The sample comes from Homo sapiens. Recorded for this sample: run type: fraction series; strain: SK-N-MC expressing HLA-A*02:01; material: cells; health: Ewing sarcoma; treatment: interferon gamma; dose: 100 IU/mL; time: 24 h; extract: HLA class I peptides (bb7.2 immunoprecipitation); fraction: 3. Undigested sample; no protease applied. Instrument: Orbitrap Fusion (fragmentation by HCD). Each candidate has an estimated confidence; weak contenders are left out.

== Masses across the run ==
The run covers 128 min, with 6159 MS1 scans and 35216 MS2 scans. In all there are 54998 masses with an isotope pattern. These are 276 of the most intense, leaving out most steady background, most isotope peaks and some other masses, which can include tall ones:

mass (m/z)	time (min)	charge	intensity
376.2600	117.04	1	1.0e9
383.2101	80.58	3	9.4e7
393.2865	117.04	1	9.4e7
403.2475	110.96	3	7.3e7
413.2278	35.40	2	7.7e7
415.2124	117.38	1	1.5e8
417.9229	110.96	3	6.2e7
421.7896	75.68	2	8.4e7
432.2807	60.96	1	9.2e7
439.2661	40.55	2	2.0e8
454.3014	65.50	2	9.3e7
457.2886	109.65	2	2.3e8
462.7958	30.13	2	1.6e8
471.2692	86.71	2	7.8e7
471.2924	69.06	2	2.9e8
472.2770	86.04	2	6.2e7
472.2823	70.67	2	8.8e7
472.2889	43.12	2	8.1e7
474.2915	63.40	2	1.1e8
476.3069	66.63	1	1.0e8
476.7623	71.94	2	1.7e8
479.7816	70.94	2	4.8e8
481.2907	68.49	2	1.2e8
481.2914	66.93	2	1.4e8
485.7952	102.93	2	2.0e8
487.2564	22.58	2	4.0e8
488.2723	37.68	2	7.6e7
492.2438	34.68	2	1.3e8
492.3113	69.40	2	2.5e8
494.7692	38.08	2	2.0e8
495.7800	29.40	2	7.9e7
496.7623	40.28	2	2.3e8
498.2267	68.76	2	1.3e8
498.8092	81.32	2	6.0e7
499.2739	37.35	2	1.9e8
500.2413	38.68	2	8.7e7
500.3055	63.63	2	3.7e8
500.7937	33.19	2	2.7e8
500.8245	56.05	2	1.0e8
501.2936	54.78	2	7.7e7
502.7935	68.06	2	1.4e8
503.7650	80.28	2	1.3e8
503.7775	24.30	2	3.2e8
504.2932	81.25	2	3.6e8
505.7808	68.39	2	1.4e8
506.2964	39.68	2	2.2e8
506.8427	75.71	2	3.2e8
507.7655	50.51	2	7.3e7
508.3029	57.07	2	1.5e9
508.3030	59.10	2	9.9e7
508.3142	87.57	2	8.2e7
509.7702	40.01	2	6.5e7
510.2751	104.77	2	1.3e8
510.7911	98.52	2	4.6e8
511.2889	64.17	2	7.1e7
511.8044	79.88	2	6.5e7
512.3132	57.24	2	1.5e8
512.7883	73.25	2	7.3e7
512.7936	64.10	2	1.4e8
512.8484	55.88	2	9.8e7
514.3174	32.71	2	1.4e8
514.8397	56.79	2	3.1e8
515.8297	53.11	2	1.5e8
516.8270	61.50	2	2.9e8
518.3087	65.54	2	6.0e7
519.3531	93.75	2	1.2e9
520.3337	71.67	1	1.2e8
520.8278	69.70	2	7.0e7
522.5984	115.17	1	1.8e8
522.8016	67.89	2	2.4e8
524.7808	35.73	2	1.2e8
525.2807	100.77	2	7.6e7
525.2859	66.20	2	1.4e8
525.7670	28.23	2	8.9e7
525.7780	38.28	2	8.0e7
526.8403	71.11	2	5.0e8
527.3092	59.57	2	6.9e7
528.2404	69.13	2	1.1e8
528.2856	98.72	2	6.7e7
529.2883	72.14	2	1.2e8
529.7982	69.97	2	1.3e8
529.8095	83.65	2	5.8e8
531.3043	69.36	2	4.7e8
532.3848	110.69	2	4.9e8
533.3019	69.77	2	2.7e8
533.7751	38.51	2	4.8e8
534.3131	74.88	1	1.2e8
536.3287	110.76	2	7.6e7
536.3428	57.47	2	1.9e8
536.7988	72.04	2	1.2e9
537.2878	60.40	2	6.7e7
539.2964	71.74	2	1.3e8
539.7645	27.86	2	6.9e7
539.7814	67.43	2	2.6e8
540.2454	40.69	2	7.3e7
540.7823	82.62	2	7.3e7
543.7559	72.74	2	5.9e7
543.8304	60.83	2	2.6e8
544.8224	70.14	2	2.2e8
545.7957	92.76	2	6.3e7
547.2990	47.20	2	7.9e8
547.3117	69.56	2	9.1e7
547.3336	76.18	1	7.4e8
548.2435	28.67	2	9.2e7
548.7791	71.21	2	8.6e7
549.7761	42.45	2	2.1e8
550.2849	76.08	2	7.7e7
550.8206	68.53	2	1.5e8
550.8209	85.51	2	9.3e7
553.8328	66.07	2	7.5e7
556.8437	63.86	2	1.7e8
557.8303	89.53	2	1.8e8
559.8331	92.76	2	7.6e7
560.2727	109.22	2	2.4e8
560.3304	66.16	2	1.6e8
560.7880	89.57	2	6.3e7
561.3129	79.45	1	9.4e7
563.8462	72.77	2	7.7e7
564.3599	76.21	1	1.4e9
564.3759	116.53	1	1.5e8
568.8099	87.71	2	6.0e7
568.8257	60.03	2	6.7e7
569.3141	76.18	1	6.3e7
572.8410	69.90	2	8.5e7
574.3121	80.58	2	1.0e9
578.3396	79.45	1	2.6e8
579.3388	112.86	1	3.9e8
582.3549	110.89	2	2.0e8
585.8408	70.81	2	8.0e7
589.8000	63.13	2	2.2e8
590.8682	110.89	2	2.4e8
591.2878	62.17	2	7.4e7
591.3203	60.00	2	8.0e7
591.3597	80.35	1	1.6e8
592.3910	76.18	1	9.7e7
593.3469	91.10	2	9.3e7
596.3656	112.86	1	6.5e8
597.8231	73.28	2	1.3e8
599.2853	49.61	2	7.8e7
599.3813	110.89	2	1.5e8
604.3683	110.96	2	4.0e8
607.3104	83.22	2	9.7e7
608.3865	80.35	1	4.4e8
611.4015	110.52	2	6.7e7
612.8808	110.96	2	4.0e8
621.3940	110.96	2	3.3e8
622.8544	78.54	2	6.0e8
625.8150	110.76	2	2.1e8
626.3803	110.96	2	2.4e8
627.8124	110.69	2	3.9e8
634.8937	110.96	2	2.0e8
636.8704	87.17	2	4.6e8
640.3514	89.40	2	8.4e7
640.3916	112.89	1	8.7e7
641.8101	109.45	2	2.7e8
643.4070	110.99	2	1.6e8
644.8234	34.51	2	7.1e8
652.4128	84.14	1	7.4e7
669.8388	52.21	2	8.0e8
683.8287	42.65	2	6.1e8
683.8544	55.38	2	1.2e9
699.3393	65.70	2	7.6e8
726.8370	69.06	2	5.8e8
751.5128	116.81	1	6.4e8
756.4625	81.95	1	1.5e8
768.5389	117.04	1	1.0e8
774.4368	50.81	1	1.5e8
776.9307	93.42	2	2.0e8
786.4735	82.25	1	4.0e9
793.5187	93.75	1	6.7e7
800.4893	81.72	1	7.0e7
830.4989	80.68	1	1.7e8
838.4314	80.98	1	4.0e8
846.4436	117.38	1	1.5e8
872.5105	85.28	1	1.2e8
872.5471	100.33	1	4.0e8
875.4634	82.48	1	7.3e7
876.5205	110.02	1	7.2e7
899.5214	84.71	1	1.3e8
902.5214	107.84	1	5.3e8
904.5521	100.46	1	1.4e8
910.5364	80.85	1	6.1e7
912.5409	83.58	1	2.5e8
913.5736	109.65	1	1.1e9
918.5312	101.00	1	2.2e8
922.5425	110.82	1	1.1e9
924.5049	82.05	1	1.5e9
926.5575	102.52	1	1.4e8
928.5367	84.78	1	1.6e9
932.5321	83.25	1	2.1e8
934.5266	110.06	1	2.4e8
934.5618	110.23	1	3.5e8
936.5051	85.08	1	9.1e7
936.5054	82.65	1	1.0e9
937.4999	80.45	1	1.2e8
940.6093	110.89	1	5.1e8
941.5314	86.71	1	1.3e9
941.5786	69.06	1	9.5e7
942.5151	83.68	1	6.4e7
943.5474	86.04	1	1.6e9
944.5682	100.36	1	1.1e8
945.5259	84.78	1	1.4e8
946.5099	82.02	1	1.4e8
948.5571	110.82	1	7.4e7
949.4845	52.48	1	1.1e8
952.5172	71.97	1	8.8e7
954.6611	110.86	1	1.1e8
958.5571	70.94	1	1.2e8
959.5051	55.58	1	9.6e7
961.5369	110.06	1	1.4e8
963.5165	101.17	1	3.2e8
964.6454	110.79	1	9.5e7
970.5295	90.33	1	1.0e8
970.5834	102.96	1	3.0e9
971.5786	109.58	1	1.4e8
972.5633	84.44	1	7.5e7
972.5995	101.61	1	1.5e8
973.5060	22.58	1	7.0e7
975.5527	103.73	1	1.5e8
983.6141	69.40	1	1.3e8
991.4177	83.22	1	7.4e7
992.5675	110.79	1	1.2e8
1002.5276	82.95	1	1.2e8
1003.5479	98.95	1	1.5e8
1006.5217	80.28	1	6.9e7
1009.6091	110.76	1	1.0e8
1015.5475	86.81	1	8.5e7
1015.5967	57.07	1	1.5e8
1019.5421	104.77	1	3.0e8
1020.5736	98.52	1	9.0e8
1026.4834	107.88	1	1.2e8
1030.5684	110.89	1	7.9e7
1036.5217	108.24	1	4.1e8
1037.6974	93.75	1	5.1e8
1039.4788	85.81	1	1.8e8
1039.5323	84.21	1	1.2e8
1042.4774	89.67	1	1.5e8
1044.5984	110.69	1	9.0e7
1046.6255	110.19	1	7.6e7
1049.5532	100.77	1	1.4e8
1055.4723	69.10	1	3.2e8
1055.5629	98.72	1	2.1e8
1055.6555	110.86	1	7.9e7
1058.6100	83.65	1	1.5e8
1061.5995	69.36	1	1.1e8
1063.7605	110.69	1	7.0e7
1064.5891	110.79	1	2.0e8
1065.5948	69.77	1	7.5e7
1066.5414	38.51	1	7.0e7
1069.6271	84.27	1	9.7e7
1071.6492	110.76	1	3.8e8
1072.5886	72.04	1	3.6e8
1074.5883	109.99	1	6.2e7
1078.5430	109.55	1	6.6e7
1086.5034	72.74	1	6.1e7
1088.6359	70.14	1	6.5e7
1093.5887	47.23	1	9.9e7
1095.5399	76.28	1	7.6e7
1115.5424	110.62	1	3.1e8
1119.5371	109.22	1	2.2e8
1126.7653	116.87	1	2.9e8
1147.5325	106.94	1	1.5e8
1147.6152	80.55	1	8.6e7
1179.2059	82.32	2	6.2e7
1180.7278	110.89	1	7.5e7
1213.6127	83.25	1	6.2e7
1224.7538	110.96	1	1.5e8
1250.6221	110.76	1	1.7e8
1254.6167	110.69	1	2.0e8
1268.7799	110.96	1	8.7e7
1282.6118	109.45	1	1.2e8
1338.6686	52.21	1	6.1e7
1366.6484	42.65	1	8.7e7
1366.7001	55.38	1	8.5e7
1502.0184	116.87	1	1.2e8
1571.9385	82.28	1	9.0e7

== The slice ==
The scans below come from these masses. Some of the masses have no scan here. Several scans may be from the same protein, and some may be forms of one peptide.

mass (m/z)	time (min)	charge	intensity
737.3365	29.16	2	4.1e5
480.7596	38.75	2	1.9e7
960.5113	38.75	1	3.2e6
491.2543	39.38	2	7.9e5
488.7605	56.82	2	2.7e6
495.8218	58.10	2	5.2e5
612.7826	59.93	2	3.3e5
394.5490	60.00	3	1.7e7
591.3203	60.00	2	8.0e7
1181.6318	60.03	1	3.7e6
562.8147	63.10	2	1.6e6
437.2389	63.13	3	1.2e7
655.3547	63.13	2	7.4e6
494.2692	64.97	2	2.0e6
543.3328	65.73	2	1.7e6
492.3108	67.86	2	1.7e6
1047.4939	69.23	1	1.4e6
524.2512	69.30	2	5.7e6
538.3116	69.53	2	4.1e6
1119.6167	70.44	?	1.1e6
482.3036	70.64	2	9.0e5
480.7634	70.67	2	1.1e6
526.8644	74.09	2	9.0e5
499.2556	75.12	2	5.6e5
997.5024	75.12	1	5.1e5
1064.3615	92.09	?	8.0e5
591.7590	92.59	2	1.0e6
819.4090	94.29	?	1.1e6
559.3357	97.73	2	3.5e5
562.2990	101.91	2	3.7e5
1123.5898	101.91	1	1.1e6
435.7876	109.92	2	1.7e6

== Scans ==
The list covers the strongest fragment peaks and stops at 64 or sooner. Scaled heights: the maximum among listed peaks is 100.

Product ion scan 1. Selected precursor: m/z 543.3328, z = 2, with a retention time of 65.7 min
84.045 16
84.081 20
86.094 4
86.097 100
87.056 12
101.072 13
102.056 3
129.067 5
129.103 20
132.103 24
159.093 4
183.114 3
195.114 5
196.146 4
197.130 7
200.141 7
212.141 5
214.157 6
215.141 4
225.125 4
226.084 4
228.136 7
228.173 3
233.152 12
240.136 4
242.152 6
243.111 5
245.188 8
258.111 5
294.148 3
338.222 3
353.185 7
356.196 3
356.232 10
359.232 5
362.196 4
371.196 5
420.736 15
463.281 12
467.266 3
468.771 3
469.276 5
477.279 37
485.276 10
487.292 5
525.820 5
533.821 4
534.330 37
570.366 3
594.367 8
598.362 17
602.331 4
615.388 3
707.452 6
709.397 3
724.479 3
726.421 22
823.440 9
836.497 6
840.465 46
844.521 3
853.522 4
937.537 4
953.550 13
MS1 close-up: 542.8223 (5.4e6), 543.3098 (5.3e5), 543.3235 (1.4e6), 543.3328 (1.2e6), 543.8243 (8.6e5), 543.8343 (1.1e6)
Fragment ions:
m/z 132.103: y(1)
m/z 233.152: y(2)
m/z 362.196: y(3)
m/z 844.521: y(7)
m/z 242.152: b(2)
m/z 724.479: b(6)
m/z 853.522: b(7)
m/z 215.141: y(2)-H2O
m/z 225.125: b(2)-NH3
m/z 353.185: b(3)-NH3
m/z 594.367: b(5)-NH3
m/z 707.452: b(6)-NH3
m/z 836.497: b(7)-NH3
m/z 937.537: b(8)-NH3
m/z 469.276: b(8)-NH3++
m/z 101.072: a(1)
m/z 214.157: a(2)
m/z 534.330: p-H2O++
m/z 84.045: Imm-E-H2O
m/z 84.081: Imm-K-NH3
m/z 86.097: Imm-L/I
m/z 102.056: Imm-E
What it could be:
1. QIQKIIETL | 99%
From: Prefoldin subunit 2 (PFDN2, Q9UHV9)

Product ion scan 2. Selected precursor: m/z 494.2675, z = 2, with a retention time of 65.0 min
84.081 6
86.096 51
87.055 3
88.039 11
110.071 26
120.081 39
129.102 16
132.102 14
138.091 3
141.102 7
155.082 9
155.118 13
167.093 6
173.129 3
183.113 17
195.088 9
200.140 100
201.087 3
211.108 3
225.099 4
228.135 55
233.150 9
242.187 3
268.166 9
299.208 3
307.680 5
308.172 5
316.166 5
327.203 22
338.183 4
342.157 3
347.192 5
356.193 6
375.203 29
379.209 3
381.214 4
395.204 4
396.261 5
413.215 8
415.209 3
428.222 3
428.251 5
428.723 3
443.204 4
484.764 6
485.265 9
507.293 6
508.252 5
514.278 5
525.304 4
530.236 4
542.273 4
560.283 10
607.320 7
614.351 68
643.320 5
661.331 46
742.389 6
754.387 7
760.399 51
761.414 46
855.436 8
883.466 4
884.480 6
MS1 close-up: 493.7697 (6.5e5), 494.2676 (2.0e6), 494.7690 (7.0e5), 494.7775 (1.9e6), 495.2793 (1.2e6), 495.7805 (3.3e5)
Fragment ions:
m/z 132.102: y(1)
m/z 356.193: y(3)
m/z 413.215: y(4)
m/z 560.283: y(5)
m/z 661.331: y(6)
m/z 760.399: y(7)
m/z 228.135: b(2)
m/z 327.203: b(3)
m/z 428.251: b(4)
m/z 428.723: b(8)++
m/z 338.183: y(3)-H2O
m/z 395.204: y(4)-H2O
m/z 542.273: y(5)-H2O
m/z 643.320: y(6)-H2O
m/z 742.389: y(7)-H2O
m/z 211.108: b(2)-NH3
m/z 87.055: a(1)
m/z 200.140: a(2)
m/z 299.208: a(3)
m/z 485.265: p-H2O++
m/z 167.093: internal GH-CO
m/z 195.088: internal GH
m/z 225.099: internal HS
m/z 342.157: internal FGH
m/z 443.204: internal TFGH
m/z 86.096: Imm-L/I
m/z 110.071: Imm-H
m/z 120.081: Imm-F
What it could be:
1. NLVTFGHSL | 99%
From: Lymphocyte antigen 6E (LY6E, Q16553)

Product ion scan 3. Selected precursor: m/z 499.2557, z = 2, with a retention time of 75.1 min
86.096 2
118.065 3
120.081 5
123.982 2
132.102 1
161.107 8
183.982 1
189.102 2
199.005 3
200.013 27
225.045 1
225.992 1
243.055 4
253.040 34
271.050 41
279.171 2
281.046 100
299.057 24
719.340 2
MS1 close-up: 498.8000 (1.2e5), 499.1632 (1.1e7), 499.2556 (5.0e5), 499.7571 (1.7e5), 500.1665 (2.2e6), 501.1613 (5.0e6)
Fragment ions:
m/z 132.102: y(1)
m/z 279.171: y(2)
m/z 719.340: b(7)
m/z 86.096: Imm-L/I
m/z 120.081: Imm-F
What it could be:
1. VM(ox)VGSTQFL | 90%
From: Zinc finger and BTB domain-containing protein 3 (ZBTB3, Q9H5J0)

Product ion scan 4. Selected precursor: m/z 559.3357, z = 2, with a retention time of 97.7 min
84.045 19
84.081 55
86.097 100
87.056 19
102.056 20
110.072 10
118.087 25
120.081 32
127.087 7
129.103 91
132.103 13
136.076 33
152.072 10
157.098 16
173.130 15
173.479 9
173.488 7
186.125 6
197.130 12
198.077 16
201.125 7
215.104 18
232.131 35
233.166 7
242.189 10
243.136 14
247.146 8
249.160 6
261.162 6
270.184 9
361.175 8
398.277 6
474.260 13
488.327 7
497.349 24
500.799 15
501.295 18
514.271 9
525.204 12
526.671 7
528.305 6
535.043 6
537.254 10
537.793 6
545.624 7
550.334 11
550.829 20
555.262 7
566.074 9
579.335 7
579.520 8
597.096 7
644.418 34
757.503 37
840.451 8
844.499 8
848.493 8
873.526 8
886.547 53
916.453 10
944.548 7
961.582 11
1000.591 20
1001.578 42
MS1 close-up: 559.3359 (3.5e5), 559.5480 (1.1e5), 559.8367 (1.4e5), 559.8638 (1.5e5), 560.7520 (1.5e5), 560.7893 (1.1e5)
Fragment ions:
m/z 118.087: y(1)
m/z 232.131: y(2)
m/z 361.175: y(3)
m/z 474.260: y(4)
m/z 848.493: y(7)
m/z 961.582: y(8)
m/z 157.098: b(2)
m/z 270.184: b(3)
m/z 398.277: b(4)
m/z 497.349: b(5)
m/z 644.418: b(6)
m/z 757.503: b(7)
m/z 886.547: b(8)
m/z 1000.591: b(9)
m/z 500.799: b(9)++
m/z 215.104: y(2)-NH3
m/z 944.548: y(8)-NH3
m/z 129.103: a(2)
m/z 242.189: a(3)
m/z 550.334: p-H2O++
m/z 550.829: p-NH3++
m/z 233.166: internal FL-CO
m/z 243.136: internal LE
m/z 247.146: internal VF
m/z 261.162: internal FL
m/z 488.327: internal LKVF
m/z 84.045: Imm-E-H2O
m/z 84.081: Imm-K-NH3
m/z 86.097: Imm-L/I
m/z 87.056: Imm-N
m/z 102.056: Imm-E
m/z 120.081: Imm-F
What it could be:
1. GVLKVFLENV | 99%
From: Histone H4 (H4C1, P62805)

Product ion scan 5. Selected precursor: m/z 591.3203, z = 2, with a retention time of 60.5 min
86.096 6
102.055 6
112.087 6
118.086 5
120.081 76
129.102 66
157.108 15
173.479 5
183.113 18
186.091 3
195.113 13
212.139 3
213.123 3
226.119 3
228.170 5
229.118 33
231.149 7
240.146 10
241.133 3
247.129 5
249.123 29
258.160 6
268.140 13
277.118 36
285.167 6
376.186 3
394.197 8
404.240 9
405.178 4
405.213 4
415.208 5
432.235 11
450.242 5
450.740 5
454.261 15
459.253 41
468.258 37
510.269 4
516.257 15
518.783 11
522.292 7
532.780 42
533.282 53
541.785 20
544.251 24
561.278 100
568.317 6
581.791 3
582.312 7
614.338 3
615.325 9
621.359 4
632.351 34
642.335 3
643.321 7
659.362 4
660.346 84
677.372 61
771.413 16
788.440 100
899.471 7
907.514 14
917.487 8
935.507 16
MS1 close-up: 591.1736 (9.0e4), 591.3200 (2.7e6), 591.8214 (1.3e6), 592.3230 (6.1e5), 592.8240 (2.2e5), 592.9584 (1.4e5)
Fragment ions:
m/z 118.086: y(1)
m/z 247.129: y(2)
m/z 394.197: y(3)
m/z 522.292: y(4)
m/z 621.359: y(5)
m/z 285.167: b(2)
m/z 432.235: b(3)
m/z 561.278: b(4)
m/z 660.346: b(5)
m/z 788.440: b(6)
m/z 935.507: b(7)
m/z 468.258: b(7)++
m/z 532.780: b(8)++
m/z 229.118: y(2)-H2O
m/z 376.186: y(3)-H2O
m/z 268.140: b(2)-NH3
m/z 415.208: b(3)-NH3
m/z 544.251: b(4)-NH3
m/z 642.335: b(5)-H2O
m/z 643.321: b(5)-NH3
m/z 771.413: b(6)-NH3
m/z 459.253: b(7)-H2O++
m/z 404.240: a(3)
m/z 533.282: a(4)
m/z 632.351: a(5)
m/z 907.514: a(7)
m/z 582.312: p-H2O++
m/z 228.170: internal VK
m/z 249.123: internal FE-CO
m/z 277.118: internal FE
m/z 405.178: internal QFE
m/z 405.213: internal KFE
m/z 102.055: Imm-E
m/z 112.087: Imm-R-NH3
m/z 120.081: Imm-F
What it could be:
1. RQFEVKFEV | 99%
From: 2'-5'-oligoadenylate synthase 3 (OAS3, Q9Y6K5)

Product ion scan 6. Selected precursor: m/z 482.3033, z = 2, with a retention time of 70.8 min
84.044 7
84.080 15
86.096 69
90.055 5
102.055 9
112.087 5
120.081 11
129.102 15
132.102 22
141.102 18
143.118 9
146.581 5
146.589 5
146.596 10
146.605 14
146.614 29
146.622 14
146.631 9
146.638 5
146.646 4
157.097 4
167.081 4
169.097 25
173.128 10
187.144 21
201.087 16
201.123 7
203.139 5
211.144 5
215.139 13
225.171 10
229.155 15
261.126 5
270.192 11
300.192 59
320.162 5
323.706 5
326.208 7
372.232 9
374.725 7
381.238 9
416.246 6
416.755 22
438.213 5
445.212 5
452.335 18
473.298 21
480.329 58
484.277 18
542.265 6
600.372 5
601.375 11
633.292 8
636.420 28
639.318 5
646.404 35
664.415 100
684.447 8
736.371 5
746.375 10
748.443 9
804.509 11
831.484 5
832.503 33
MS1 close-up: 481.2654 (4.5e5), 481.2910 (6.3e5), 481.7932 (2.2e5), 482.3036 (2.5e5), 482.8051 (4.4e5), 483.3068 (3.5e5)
Fragment ions:
m/z 132.102: y(1)
m/z 203.139: y(2)
m/z 300.192: y(3)
m/z 484.277: y(5)
m/z 270.192: b(2)
m/z 480.329: b(4)
m/z 664.415: b(6)
m/z 381.238: b(7)++
m/z 832.503: b(8)
m/z 416.755: b(8)++
m/z 646.404: b(6)-H2O
m/z 323.706: b(6)-H2O++
m/z 372.232: b(7)-H2O++
m/z 452.335: a(4)
m/z 636.420: a(6)
m/z 804.509: a(8)
m/z 473.298: p-H2O++
m/z 141.102: internal PA-CO
m/z 169.097: internal PA
m/z 211.144: internal LP
m/z 86.096: Imm-L/I
m/z 112.087: Imm-R-NH3
What it could be:
1. RLPLPSPAL | 99%
From: Interferon regulatory factor 2-binding protein 1 (IRF2BP1, Q8IU81)

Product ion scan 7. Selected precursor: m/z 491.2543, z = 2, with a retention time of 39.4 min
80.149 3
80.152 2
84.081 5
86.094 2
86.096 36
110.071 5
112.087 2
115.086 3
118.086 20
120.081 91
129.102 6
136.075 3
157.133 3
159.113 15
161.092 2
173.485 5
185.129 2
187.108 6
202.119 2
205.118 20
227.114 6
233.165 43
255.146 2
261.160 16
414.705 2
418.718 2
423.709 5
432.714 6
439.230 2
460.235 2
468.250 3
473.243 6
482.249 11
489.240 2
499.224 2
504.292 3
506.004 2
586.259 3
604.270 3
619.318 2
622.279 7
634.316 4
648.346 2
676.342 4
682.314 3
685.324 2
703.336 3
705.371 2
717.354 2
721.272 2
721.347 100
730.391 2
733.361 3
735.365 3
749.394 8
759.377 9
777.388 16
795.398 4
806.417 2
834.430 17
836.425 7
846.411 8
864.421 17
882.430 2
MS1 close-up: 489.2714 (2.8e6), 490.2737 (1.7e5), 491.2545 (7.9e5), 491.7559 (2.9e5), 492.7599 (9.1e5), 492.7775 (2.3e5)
Fragment ions:
m/z 118.086: y(1)
m/z 205.118: y(2)
m/z 634.316: y(6)
m/z 721.347: y(7)
m/z 834.430: y(8)
m/z 261.160: b(2)
m/z 504.292: b(4)
m/z 619.318: b(5)
m/z 676.342: b(6)
m/z 777.388: b(7)
m/z 864.421: b(8)
m/z 432.714: b(8)++
m/z 187.108: y(2)-H2O
m/z 703.336: y(7)-H2O
m/z 759.377: b(7)-H2O
m/z 846.411: b(8)-H2O
m/z 423.709: b(8)-H2O++
m/z 233.165: a(2)
m/z 648.346: a(6)
m/z 749.394: a(7)
m/z 836.425: a(8)
m/z 482.249: p-H2O++
m/z 86.096: Imm-L/I
m/z 112.087: Imm-R-NH3
m/z 120.081: Imm-F
What it could be:
1. FLSRDGTSV | 99%
From: 2'-5'-oligoadenylate synthase 3 (OAS3, Q9Y6K5)

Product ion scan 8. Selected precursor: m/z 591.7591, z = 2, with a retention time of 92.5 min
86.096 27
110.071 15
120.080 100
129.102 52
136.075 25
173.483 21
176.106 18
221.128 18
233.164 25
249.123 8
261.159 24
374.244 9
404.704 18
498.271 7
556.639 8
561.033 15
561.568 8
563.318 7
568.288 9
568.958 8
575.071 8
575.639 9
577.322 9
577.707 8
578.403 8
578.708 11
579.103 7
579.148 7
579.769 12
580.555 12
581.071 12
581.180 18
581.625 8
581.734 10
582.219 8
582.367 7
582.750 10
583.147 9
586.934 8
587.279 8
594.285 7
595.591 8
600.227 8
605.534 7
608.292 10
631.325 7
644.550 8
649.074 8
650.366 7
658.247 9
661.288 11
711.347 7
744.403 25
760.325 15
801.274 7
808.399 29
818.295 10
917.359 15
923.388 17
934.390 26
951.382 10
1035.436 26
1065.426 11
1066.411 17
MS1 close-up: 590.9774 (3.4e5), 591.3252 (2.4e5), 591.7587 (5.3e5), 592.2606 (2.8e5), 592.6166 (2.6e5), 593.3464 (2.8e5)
Fragment ions: none
What it could be: unknown

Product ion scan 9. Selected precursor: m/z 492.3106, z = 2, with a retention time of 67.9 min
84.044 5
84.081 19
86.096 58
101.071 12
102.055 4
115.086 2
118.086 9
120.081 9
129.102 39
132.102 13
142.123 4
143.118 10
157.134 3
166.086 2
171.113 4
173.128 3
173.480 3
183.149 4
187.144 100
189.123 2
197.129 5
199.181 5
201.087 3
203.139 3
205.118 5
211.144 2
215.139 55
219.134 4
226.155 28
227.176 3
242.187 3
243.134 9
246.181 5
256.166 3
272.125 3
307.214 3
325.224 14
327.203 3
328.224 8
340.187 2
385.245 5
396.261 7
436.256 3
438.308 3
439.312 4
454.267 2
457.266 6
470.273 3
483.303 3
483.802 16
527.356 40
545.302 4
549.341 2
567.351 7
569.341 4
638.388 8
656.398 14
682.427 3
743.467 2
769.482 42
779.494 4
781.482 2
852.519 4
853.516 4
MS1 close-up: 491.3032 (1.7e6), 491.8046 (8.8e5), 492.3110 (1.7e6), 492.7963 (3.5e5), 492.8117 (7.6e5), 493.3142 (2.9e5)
Fragment ions:
m/z 132.102: y(1)
m/z 203.139: y(2)
m/z 527.356: y(5)
m/z 656.398: y(6)
m/z 769.482: y(7)
m/z 385.245: y(7)++
m/z 215.139: b(2)
m/z 328.224: b(3)
m/z 457.266: b(4)
m/z 781.482: b(7)
m/z 852.519: b(8)
m/z 638.388: y(6)-H2O
m/z 197.129: b(2)-H2O
m/z 187.144: a(2)
m/z 483.303: p-H2O++
m/z 483.802: p-NH3++
m/z 143.118: internal VA-CO
m/z 171.113: internal VA
m/z 199.181: internal LL-CO
m/z 226.155: internal PK
m/z 227.176: internal LL
m/z 243.134: internal LE
m/z 325.224: internal PKV
m/z 340.187: internal LEP
m/z 396.261: internal PKVA
m/z 454.267: internal EPKV
m/z 84.044: Imm-E-H2O
m/z 84.081: Imm-K-NH3
m/z 86.096: Imm-L/I
m/z 102.055: Imm-E
What it could be:
1. TLLEPKVAL | 99%
From: CASP8-associated protein 2 (CASP8AP2, Q9UKL3)

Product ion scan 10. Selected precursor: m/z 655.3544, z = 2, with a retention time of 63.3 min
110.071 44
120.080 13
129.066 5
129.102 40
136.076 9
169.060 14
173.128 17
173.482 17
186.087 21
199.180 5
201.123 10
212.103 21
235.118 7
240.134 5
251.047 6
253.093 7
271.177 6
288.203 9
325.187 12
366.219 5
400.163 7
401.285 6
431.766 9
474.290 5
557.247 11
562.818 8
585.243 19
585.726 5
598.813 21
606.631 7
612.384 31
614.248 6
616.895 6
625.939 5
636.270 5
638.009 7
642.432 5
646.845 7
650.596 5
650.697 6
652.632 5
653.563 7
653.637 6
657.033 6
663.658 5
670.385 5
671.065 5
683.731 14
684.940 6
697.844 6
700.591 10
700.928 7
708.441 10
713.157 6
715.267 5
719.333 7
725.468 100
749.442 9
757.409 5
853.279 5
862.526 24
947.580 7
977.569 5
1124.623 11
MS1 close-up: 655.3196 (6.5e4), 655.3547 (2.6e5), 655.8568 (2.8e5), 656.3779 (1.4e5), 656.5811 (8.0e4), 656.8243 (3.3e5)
Fragment ions:
m/z 288.203: y(2)
m/z 401.285: y(3)
m/z 725.468: y(6)
m/z 862.526: y(7)
m/z 431.766: y(7)++
m/z 1124.623: y(9)
m/z 562.818: y(9)++
m/z 186.087: b(2)
m/z 585.243: b(5)
m/z 271.177: y(2)-NH3
m/z 708.441: y(6)-NH3
m/z 169.060: b(2)-NH3
m/z 557.247: a(5)
m/z 646.845: p-NH3++
m/z 212.103: internal PN
m/z 235.118: internal HP
m/z 253.093: internal DH
m/z 325.187: internal PNI
m/z 400.163: internal FDH
m/z 110.071: Imm-H
m/z 120.080: Imm-F
What it could be:
1. GQFDHPNIIRL | 99%
From: Ephrin type-A receptor 3 (EPHA3, P29320) (or a close relative)

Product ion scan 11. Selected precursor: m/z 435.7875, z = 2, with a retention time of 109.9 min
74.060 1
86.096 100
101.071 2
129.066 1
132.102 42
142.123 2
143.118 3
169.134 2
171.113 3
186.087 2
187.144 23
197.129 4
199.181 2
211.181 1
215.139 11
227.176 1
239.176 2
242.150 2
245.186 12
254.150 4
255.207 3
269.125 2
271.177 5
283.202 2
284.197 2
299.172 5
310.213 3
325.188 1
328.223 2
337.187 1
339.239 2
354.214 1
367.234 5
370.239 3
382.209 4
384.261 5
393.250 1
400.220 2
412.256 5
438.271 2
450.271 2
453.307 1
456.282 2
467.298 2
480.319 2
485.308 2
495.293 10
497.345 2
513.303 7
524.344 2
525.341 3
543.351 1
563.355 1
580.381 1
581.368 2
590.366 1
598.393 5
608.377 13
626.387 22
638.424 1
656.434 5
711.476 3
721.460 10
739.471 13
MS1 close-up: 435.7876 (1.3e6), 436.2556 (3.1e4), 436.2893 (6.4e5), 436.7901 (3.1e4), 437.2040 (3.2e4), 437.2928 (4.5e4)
Fragment ions:
m/z 132.102: y(1)
m/z 245.186: y(2)
m/z 543.351: y(6)
m/z 656.434: y(7)
m/z 215.139: b(2)
m/z 328.223: b(3)
m/z 456.282: b(5)
m/z 513.303: b(6)
m/z 626.387: b(7)
m/z 739.471: b(8)
m/z 227.176: y(2)-H2O
m/z 197.129: b(2)-H2O
m/z 310.213: b(3)-H2O
m/z 367.234: b(4)-H2O
m/z 438.271: b(5)-H2O
m/z 495.293: b(6)-H2O
m/z 608.377: b(7)-H2O
m/z 721.460: b(8)-H2O
m/z 74.060: a(1)
m/z 187.144: a(2)
m/z 485.308: a(6)
m/z 598.393: a(7)
m/z 711.476: a(8)
m/z 101.071: internal GA-CO
m/z 129.066: internal GA
m/z 143.118: internal LG-CO
m/z 171.113: internal LG
m/z 186.087: internal GAG
m/z 242.150: internal LGA
m/z 284.197: internal LLG
m/z 299.172: internal LGAG
m/z 86.096: Imm-L/I
What it could be:
1. TLLGAGLLL | 80%
2. TIIQGILI | 20%
From: Lymphocyte antigen 6E (LY6E, Q16553), if the peptide is right

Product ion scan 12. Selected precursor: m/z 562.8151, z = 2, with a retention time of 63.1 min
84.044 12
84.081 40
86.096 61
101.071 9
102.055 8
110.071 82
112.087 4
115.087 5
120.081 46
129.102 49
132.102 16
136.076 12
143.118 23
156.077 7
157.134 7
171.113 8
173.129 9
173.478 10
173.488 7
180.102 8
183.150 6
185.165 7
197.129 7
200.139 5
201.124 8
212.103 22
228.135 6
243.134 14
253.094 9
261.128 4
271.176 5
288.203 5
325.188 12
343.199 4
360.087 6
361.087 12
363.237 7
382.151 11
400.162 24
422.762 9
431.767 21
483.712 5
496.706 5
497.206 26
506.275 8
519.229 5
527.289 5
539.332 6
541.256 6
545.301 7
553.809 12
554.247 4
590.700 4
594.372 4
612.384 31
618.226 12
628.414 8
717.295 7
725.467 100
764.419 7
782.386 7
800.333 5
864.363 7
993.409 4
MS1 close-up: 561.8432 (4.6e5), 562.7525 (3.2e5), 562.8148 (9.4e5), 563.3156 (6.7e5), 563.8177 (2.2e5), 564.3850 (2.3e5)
Compared with scan 10, the neutral mass is about 185.08 Da lighter. Recurring here: scan 10's y(2), y(6) and y(7)++. Shifted by that mass: that scan's b(5) to 400.162 (b(3) here).
Fragment ions:
m/z 132.102: y(1)
m/z 288.203: y(2)
m/z 628.414: y(5)
m/z 725.467: y(6)
m/z 363.237: y(6)++
m/z 431.767: y(7)++
m/z 400.162: b(3)
m/z 271.176: y(2)-NH3
m/z 382.151: b(3)-H2O
m/z 553.809: p-H2O++
m/z 200.139: internal NI-CO
m/z 212.103: internal PN
m/z 228.135: internal NI
m/z 253.094: internal DH
m/z 325.188: internal PNI
m/z 594.372: internal PNIIR
m/z 86.096: Imm-L/I
m/z 110.071: Imm-H
m/z 112.087: Imm-R-NH3
m/z 120.081: Imm-F
What it could be:
1. FDHPNIIRL | 99%
From: Ephrin type-A receptor 3 (EPHA3, P29320) (or a close relative)

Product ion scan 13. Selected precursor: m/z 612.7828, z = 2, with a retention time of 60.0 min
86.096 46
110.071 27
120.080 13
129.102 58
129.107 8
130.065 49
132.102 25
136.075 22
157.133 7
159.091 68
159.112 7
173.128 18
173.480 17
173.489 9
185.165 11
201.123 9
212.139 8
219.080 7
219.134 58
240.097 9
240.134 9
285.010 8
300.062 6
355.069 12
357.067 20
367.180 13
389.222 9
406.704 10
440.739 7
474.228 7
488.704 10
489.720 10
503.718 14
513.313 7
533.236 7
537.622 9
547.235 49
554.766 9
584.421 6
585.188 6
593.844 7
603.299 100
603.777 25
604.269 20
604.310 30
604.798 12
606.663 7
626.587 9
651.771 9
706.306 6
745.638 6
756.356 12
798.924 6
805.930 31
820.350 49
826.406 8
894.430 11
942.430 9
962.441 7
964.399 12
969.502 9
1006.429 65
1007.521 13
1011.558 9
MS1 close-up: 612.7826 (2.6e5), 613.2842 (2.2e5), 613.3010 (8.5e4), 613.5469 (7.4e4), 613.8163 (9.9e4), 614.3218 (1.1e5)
Fragment ions:
m/z 132.102: y(1)
m/z 219.134: y(2)
m/z 389.222: b(3)
m/z 706.306: b(6)
m/z 820.350: b(7)
m/z 1006.429: b(8)
m/z 503.718: b(8)++
m/z 547.235: b(9)++
m/z 201.123: y(2)-H2O
m/z 212.139: b(2)-CH4SO
m/z 756.356: b(7)-CH4SO
m/z 942.430: b(8)-CH4SO
m/z 603.777: p-H2O++
m/z 604.269: p-NH3++
m/z 86.096: Imm-L/I
m/z 159.091: Imm-W
What it could be:
1. KM(ox)ISDDNWSL | 99%
From: CASP8-associated protein 2 (CASP8AP2, Q9UKL3)

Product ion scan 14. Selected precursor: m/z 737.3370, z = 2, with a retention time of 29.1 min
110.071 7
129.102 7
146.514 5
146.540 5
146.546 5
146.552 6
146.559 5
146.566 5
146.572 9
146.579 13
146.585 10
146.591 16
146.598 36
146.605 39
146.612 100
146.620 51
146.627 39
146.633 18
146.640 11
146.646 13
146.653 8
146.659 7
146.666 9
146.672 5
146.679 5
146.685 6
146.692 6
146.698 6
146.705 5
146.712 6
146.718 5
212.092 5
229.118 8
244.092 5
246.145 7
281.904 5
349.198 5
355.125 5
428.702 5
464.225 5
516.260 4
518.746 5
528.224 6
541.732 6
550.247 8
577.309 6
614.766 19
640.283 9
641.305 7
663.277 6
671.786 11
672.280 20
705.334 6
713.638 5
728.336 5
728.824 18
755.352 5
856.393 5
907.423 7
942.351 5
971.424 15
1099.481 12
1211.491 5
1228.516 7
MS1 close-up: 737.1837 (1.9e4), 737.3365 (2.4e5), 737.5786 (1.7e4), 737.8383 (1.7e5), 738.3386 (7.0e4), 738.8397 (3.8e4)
Fragment ions:
m/z 246.145: y(2)
m/z 528.224: b(4)
m/z 641.305: b(5)
m/z 755.352: b(6)
m/z 856.393: b(7)
m/z 428.702: b(7)++
m/z 971.424: b(8)
m/z 1099.481: b(9)
m/z 550.247: b(9)++
m/z 1228.516: b(10)
m/z 614.766: b(10)++
m/z 671.786: b(11)++
m/z 229.118: y(2)-NH3
m/z 349.198: b(3)-CH4SO
m/z 464.225: b(4)-CH4SO
m/z 577.309: b(5)-CH4SO
m/z 907.423: b(8)-CH4SO
m/z 541.732: b(9)-NH3++
m/z 1211.491: b(10)-NH3
m/z 663.277: b(11)-NH3++
m/z 705.334: p-CH4SO++
m/z 728.336: p-H2O++
m/z 728.824: p-NH3++
m/z 110.071: Imm-H
What it could be:
1. KM(ox)HDLNTDQENL | 99%
From: Mitotic checkpoint protein BUB3 (BUB3, O43684)

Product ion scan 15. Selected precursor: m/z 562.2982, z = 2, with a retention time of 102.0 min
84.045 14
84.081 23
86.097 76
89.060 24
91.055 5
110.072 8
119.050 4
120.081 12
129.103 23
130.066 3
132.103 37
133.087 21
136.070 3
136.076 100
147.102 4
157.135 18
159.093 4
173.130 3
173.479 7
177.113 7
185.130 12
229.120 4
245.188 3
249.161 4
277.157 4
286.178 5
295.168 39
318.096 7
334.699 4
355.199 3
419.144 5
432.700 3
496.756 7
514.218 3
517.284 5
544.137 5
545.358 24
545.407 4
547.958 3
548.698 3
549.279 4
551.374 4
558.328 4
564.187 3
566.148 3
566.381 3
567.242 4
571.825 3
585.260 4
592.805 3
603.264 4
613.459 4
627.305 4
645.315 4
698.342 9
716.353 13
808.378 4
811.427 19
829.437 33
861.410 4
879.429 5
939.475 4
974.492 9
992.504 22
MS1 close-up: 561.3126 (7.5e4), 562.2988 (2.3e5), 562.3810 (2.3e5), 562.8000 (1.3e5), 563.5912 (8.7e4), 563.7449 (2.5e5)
Fragment ions:
m/z 132.103: y(1)
m/z 295.168: y(2)
m/z 939.475: y(8)
m/z 185.130: b(2)
m/z 286.178: b(3)
m/z 603.264: b(6)
m/z 716.353: b(7)
m/z 829.437: b(8)
m/z 992.504: b(9)
m/z 277.157: y(2)-H2O
m/z 355.199: b(4)-H2O
m/z 585.260: b(6)-H2O
m/z 698.342: b(7)-H2O
m/z 811.427: b(8)-H2O
m/z 974.492: b(9)-H2O
m/z 157.135: a(2)
m/z 229.120: internal DL
m/z 318.096: internal SDD
m/z 419.144: internal TSDD
m/z 86.097: Imm-L/I
m/z 136.076: Imm-Y
What it could be:
1. ALTSDDLLYL | 99%
From: V-type proton ATPase subunit B, brain isoform (ATP6V1B2, P21281)

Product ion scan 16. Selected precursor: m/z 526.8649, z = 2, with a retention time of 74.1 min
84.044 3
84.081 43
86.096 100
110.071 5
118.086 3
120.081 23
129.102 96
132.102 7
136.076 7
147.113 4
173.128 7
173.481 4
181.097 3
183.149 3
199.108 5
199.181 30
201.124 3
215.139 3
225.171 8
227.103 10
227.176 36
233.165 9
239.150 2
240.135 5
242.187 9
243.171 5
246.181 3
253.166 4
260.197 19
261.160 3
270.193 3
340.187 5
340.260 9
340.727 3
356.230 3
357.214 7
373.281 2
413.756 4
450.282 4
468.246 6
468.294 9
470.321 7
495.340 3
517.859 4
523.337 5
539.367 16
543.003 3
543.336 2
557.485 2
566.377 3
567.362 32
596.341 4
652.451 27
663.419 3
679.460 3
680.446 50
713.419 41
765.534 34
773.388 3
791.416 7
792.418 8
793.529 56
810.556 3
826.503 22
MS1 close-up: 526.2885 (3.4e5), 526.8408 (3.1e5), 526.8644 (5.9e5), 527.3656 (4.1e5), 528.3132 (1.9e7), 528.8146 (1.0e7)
Fragment ions:
m/z 132.102: y(1)
m/z 260.197: y(2)
m/z 373.281: y(3)
m/z 270.193: b(2)
m/z 468.294: b(4)
m/z 567.362: b(5)
m/z 680.446: b(6)
m/z 340.727: b(6)++
m/z 793.529: b(7)
m/z 242.187: y(2)-H2O
m/z 243.171: y(2)-NH3
m/z 253.166: b(2)-NH3
m/z 450.282: b(4)-H2O
m/z 663.419: b(6)-NH3
m/z 539.367: a(5)
m/z 652.451: a(6)
m/z 765.534: a(7)
m/z 517.859: p-H2O++
m/z 84.081: Imm-K-NH3
m/z 86.096: Imm-L/I
What it could be:
1. RLPTVLLKL | 99%
From: U3 small nucleolar ribonucleoprotein protein IMP3 (IMP3, Q9NV31)

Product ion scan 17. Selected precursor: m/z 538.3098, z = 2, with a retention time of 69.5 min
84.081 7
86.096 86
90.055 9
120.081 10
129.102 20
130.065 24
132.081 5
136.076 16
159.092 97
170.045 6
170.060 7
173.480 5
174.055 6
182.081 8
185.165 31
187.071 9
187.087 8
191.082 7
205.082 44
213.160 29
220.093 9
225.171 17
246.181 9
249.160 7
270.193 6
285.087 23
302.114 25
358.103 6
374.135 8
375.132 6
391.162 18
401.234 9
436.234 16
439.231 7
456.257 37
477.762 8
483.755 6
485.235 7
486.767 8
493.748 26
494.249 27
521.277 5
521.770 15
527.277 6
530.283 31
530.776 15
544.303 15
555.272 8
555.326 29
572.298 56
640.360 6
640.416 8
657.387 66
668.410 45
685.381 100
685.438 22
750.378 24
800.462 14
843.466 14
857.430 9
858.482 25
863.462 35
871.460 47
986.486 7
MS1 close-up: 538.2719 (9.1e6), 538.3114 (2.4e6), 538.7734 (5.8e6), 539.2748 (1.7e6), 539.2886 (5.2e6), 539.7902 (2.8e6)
Fragment ions:
m/z 246.181: y(2)
m/z 750.378: y(8)
m/z 863.462: y(9)
m/z 213.160: b(2)
m/z 185.165: a(2)
m/z 84.081: Imm-K-NH3
m/z 86.096: Imm-L/I
m/z 120.081: Imm-F
What it could be:
1. VLIGDGAGFKV | 90%
From: Medium-chain specific acyl-CoA dehydrogenase, mitochondrial (ACADM, P11310)
Looks chimeric with: RIMGNIWDA (2+), giving y(1) 90.055, y(2) 205.082, b(2) 270.193, y(3) 391.162, b(3) 401.234, b(5) 572.298, b(6) 685.381, b(7) 871.460, b(8) 986.486

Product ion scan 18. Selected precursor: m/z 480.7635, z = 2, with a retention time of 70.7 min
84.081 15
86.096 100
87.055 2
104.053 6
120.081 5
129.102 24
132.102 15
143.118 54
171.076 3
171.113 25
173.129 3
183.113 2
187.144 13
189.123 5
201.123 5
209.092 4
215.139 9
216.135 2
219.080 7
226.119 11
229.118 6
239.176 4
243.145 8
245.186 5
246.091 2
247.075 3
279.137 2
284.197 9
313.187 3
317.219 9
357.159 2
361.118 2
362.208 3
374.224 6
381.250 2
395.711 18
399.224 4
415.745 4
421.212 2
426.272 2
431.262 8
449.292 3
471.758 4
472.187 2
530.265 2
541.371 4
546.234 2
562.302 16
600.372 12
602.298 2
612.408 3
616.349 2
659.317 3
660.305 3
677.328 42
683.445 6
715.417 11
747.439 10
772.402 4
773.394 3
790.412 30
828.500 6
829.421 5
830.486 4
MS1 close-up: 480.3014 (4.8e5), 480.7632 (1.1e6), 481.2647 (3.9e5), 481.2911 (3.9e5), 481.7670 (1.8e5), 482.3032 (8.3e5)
Fragment ions:
m/z 132.102: y(1)
m/z 189.123: y(2)
m/z 317.219: y(3)
m/z 431.262: y(4)
m/z 216.135: y(4)++
m/z 562.302: y(5)
m/z 677.328: y(6)
m/z 790.412: y(7)
m/z 395.711: y(7)++
m/z 171.113: b(2)
m/z 284.197: b(3)
m/z 399.224: b(4)
m/z 530.265: b(5)
m/z 772.402: b(7)
m/z 829.421: b(8)
m/z 659.317: y(6)-H2O
m/z 660.305: y(6)-NH3
m/z 143.118: a(2)
m/z 471.758: p-H2O++
m/z 201.123: internal LD-CO
m/z 219.080: internal DM-CO
m/z 229.118: internal LD
m/z 243.145: internal NK
m/z 246.091: internal MN
m/z 247.075: internal DM
m/z 361.118: internal DMN
m/z 84.081: Imm-K-NH3
m/z 86.096: Imm-L/I
m/z 87.055: Imm-N
m/z 104.053: Imm-M
What it could be:
1. GLLDMNKGL | 99%
From: ERI1 exoribonuclease 3 (ERI3, O43414)

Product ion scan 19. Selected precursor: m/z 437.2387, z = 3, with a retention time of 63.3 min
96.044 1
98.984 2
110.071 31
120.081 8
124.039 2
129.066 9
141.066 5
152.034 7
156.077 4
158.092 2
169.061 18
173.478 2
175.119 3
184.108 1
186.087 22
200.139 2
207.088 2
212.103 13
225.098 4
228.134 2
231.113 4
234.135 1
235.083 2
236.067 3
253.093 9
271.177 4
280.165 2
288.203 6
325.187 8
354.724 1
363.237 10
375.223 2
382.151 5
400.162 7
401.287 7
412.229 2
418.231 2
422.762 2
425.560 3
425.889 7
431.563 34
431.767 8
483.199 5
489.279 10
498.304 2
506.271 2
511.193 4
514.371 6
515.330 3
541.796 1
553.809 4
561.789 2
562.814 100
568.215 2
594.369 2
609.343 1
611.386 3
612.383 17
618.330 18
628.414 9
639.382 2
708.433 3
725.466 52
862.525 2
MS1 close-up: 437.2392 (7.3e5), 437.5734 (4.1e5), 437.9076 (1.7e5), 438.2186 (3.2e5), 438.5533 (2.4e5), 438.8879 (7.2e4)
Same neutral mass as scan 10, at another charge and at about the same time. Shared peaks include that scan's b(2), y(2), y(3), y(6), y(7), y(7)++ and y(9)++.
Fragment ions:
m/z 288.203: y(2)
m/z 401.287: y(3)
m/z 514.371: y(4)
m/z 628.414: y(5)
m/z 725.466: y(6)
m/z 363.237: y(6)++
m/z 862.525: y(7)
m/z 431.767: y(7)++
m/z 489.279: y(8)++
m/z 562.814: y(9)++
m/z 418.231: y(10)+++
m/z 186.087: b(2)
m/z 271.177: y(2)-NH3
m/z 611.386: y(5)-NH3
m/z 708.433: y(6)-NH3
m/z 354.724: y(6)-NH3++
m/z 553.809: y(9)-H2O++
m/z 618.330: y(10)-NH3++
m/z 169.061: b(2)-NH3
m/z 568.215: b(5)-NH3
m/z 158.092: a(2)
m/z 431.563: p-NH3+++
m/z 184.108: internal PN-CO
m/z 200.139: internal NI-CO
m/z 212.103: internal PN
m/z 225.098: internal DH-CO
m/z 228.134: internal NI
m/z 253.093: internal DH
m/z 325.187: internal PNI
m/z 400.162: internal FDH
m/z 594.369: internal PNIIR
m/z 110.071: Imm-H
m/z 120.081: Imm-F
What it could be:
1. GQFDHPNIIRL | 99%
From: Ephrin type-A receptor 3 (EPHA3, P29320) (or a close relative)

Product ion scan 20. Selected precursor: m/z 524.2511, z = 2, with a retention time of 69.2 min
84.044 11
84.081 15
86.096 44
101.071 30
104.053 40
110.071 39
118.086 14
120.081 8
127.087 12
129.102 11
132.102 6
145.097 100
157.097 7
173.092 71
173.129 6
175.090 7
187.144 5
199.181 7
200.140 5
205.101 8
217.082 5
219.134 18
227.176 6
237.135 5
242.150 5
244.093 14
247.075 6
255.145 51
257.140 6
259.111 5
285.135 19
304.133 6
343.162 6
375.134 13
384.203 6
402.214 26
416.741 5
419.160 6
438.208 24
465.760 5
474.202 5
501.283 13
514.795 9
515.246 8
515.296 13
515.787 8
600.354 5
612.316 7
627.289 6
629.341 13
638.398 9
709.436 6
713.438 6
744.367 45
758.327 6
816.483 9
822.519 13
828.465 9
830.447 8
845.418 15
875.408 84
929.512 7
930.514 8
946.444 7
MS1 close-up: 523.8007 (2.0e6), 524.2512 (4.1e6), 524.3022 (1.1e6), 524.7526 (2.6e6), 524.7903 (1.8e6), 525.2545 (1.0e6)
Fragment ions:
m/z 118.086: y(1)
m/z 255.145: y(2)
m/z 402.214: y(3)
m/z 501.283: y(4)
m/z 629.341: y(5)
m/z 744.367: y(6)
m/z 875.408: y(7)
m/z 438.208: y(7)++
m/z 946.444: y(8)
m/z 173.092: b(2)
m/z 304.133: b(3)
m/z 419.160: b(4)
m/z 237.135: y(2)-H2O
m/z 384.203: y(3)-H2O
m/z 612.316: y(5)-NH3
m/z 145.097: a(2)
m/z 515.246: p-H2O++
m/z 244.093: internal DQ
m/z 247.075: internal MD
m/z 257.140: internal FH-CO
m/z 285.135: internal FH
m/z 343.162: internal DQV
m/z 375.134: internal MDQ
m/z 474.202: internal MDQV
m/z 84.044: Imm-Q-NH3
m/z 101.071: Imm-Q
m/z 104.053: Imm-M
m/z 110.071: Imm-H
m/z 120.081: Imm-F
What it could be:
1. TAMDQVFHV | 99%
From: Lipoma-preferred partner (LPP, Q93052)
Looks chimeric with: KVLQMLDTV (2+), giving y(2) 219.134, b(5) 600.354, b(6) 713.438, b(7) 828.465, b(8) 929.512

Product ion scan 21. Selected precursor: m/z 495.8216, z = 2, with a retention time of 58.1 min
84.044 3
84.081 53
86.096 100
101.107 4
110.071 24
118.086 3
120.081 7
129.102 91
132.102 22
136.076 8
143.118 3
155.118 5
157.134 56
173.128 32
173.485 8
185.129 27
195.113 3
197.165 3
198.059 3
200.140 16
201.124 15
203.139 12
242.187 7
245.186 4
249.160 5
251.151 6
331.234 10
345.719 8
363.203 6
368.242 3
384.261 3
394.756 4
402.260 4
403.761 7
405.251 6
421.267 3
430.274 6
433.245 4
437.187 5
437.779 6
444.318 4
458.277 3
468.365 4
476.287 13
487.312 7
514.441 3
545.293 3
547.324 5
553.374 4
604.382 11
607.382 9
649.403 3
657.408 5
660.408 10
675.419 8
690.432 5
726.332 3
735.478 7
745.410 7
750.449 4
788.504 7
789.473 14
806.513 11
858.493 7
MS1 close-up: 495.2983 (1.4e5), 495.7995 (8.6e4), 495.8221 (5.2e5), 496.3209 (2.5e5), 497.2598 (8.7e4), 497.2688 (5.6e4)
Fragment ions:
m/z 132.102: y(1)
m/z 203.139: y(2)
m/z 331.234: y(3)
m/z 444.318: y(4)
m/z 607.382: y(5)
m/z 735.478: y(6)
m/z 368.242: y(6)++
m/z 806.513: y(7)
m/z 403.761: y(7)++
m/z 185.129: b(2)
m/z 384.261: b(4)
m/z 547.324: b(5)
m/z 660.408: b(6)
m/z 788.504: b(7)
m/z 394.756: b(7)++
m/z 430.274: b(8)++
m/z 421.267: b(8)-H2O++
m/z 157.134: a(2)
m/z 487.312: p-NH3++
m/z 200.140: internal AK
m/z 242.187: internal LK
m/z 363.203: internal AKY
m/z 405.251: internal KYL
m/z 476.287: internal LAKY
m/z 84.081: Imm-K-NH3
m/z 86.096: Imm-L/I
m/z 101.107: Imm-K
m/z 136.076: Imm-Y
What it could be:
1. ALAKYLKAL | 99%
From: Major centromere autoantigen B (CENPB, P07199)

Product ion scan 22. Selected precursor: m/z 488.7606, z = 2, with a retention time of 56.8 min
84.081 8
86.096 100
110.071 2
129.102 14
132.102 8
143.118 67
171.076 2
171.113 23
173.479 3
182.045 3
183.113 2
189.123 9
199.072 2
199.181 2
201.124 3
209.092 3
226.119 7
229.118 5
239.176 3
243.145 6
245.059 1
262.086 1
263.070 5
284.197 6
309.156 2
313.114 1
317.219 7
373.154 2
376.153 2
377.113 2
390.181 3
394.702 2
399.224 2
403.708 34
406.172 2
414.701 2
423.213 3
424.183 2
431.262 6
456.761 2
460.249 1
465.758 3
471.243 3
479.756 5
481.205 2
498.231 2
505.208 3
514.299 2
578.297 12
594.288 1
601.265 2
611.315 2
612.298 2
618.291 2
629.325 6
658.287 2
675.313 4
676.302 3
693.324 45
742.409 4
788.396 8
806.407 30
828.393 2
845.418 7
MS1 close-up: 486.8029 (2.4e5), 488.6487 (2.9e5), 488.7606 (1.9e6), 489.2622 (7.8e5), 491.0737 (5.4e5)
Compared with scan 18, the neutral mass is about 15.99 Da heavier. Recurring here: that scan's b(2), b(3), b(4), y(1), y(2), y(3) and y(4). Moved by the same mass: scan 18's b(7) to 788.396, b(8) to 845.418, y(5) to 578.297, y(6) to 693.324, y(7) to 806.407.
Fragment ions:
m/z 132.102: y(1)
m/z 189.123: y(2)
m/z 317.219: y(3)
m/z 431.262: y(4)
m/z 578.297: y(5)
m/z 693.324: y(6)
m/z 806.407: y(7)
m/z 403.708: y(7)++
m/z 460.249: y(8)++
m/z 171.113: b(2)
m/z 284.197: b(3)
m/z 399.224: b(4)
m/z 788.396: b(7)
m/z 394.702: b(7)++
m/z 845.418: b(8)
m/z 423.213: b(8)++
m/z 514.299: y(5)-CH4SO
m/z 629.325: y(6)-CH4SO
m/z 675.313: y(6)-H2O
m/z 676.302: y(6)-NH3
m/z 742.409: y(7)-CH4SO
m/z 828.393: b(8)-NH3
m/z 414.701: b(8)-NH3++
m/z 143.118: a(2)
m/z 456.761: p-CH4SO++
m/z 479.756: p-H2O++
m/z 201.124: internal LD-CO
m/z 229.118: internal LD
m/z 243.145: internal NK
m/z 262.086: internal M(ox)N
m/z 263.070: internal DM(ox)
m/z 376.153: internal LDM(ox)
m/z 377.113: internal DM(ox)N
m/z 390.181: internal M(ox)NK
m/z 505.208: internal DM(ox)NK
m/z 84.081: Imm-K-NH3
m/z 86.096: Imm-L/I
What it could be:
1. GLLDM(ox)NKGL | 99%
From: ERI1 exoribonuclease 3 (ERI3, O43414)

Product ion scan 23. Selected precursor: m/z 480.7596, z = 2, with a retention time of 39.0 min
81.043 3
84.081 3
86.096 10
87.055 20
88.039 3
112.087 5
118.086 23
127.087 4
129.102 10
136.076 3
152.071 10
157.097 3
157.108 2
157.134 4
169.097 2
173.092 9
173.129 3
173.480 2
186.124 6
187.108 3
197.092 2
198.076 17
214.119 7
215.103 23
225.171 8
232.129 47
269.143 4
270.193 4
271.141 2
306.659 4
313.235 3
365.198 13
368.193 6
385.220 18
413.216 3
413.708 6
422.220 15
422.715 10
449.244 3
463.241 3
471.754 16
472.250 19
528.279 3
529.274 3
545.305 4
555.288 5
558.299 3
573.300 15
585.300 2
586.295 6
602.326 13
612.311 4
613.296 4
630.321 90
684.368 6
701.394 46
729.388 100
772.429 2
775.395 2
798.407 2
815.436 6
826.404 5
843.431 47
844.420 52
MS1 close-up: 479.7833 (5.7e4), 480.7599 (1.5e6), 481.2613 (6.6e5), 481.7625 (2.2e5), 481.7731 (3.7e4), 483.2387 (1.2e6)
Fragment ions:
m/z 118.086: y(1)
m/z 232.129: y(2)
m/z 270.193: b(2)
m/z 385.220: b(3)
m/z 472.250: b(4)
m/z 573.300: b(5)
m/z 630.321: b(6)
m/z 729.388: b(7)
m/z 365.198: b(7)++
m/z 843.431: b(8)
m/z 422.220: b(8)++
m/z 214.119: y(2)-H2O
m/z 215.103: y(2)-NH3
m/z 368.193: b(3)-NH3
m/z 555.288: b(5)-H2O
m/z 612.311: b(6)-H2O
m/z 613.296: b(6)-NH3
m/z 306.659: b(6)-H2O++
m/z 826.404: b(8)-NH3
m/z 413.216: b(8)-H2O++
m/z 413.708: b(8)-NH3++
m/z 545.305: a(5)
m/z 602.326: a(6)
m/z 701.394: a(7)
m/z 815.436: a(8)
m/z 471.754: p-H2O++
m/z 129.102: internal GV-CO
m/z 157.097: internal GV
m/z 271.141: internal GVN
m/z 86.096: Imm-L/I
m/z 87.055: Imm-N
m/z 88.039: Imm-D
m/z 112.087: Imm-R-NH3
What it could be:
1. RLDSTGVNV | 99%
From: Protein FAM72A (FAM72A, Q5TYM5) (or a close relative)

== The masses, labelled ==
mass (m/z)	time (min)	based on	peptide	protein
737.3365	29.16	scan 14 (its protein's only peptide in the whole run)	KM(ox)HDLNTDQENL	BUB3 (rests on one peptide)
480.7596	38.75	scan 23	RLDSTGVNV	FAM72A (or a close relative)
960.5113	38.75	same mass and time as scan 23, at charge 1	RLDSTGVNV	FAM72A (or a close relative)
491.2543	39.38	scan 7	FLSRDGTSV	OAS3
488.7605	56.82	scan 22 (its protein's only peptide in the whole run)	GLLDM(ox)NKGL	ERI3 (rests on one peptide)
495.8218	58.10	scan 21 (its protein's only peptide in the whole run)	ALAKYLKAL	CENPB (rests on one peptide)
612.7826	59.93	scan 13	KM(ox)ISDDNWSL	CASP8AP2
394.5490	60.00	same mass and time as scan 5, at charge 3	RQFEVKFEV	OAS3
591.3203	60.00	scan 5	RQFEVKFEV	OAS3
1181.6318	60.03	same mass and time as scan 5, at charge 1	RQFEVKFEV	OAS3
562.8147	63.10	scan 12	FDHPNIIRL	EPHA3 (or a close relative)
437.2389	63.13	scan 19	GQFDHPNIIRL	EPHA3 (or a close relative)
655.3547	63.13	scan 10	GQFDHPNIIRL	EPHA3 (or a close relative)
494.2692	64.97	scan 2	NLVTFGHSL	LY6E
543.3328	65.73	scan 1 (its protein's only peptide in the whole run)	QIQKIIETL	PFDN2 (rests on one peptide)
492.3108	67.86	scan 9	TLLEPKVAL	CASP8AP2
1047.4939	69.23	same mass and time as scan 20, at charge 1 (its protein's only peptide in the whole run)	TAMDQVFHV	LPP (rests on one peptide)
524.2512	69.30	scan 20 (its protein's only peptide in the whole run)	TAMDQVFHV	LPP (rests on one peptide)
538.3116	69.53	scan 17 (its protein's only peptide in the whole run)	VLIGDGAGFKV	ACADM (rests on one peptide)
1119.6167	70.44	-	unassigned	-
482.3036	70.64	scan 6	RLPLPSPAL	IRF2BP1
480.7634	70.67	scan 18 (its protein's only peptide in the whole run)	GLLDMNKGL	ERI3 (rests on one peptide)
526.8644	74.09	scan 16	RLPTVLLKL	IMP3
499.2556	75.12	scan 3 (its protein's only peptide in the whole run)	VM(ox)VGSTQFL	ZBTB3 (rests on one peptide)
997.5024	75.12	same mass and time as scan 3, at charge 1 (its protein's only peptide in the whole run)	VM(ox)VGSTQFL	ZBTB3 (rests on one peptide)
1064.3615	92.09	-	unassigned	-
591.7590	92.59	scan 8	unassigned	-
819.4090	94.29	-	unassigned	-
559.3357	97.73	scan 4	GVLKVFLENV	H4C1
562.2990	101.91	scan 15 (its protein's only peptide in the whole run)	ALTSDDLLYL	ATP6V1B2 (rests on one peptide)
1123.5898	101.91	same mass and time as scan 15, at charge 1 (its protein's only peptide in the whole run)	ALTSDDLLYL	ATP6V1B2 (rests on one peptide)
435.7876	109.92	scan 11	TLLGAGLLL (uncertain)	LY6E, if the peptide is right

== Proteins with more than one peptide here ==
- Scans 5 and 7: 2 peptides of 2'-5'-oligoadenylate synthase 3 (OAS3, Q9Y6K5). These scans cover residues 729-737 and 854-862 of its 1087 residues.
- Scans 9 and 13: 2 peptides of CASP8-associated protein 2 (CASP8AP2, Q9UKL3). These scans cover residues 630-638 and 1372-1381 of its 1982 residues.
- Scans 10, 12 and 19: 2 peptides of Ephrin type-A receptor 3 (EPHA3, P29320). These scans cover residues 675-685 of its 983 residues. Each could also come from a close relative.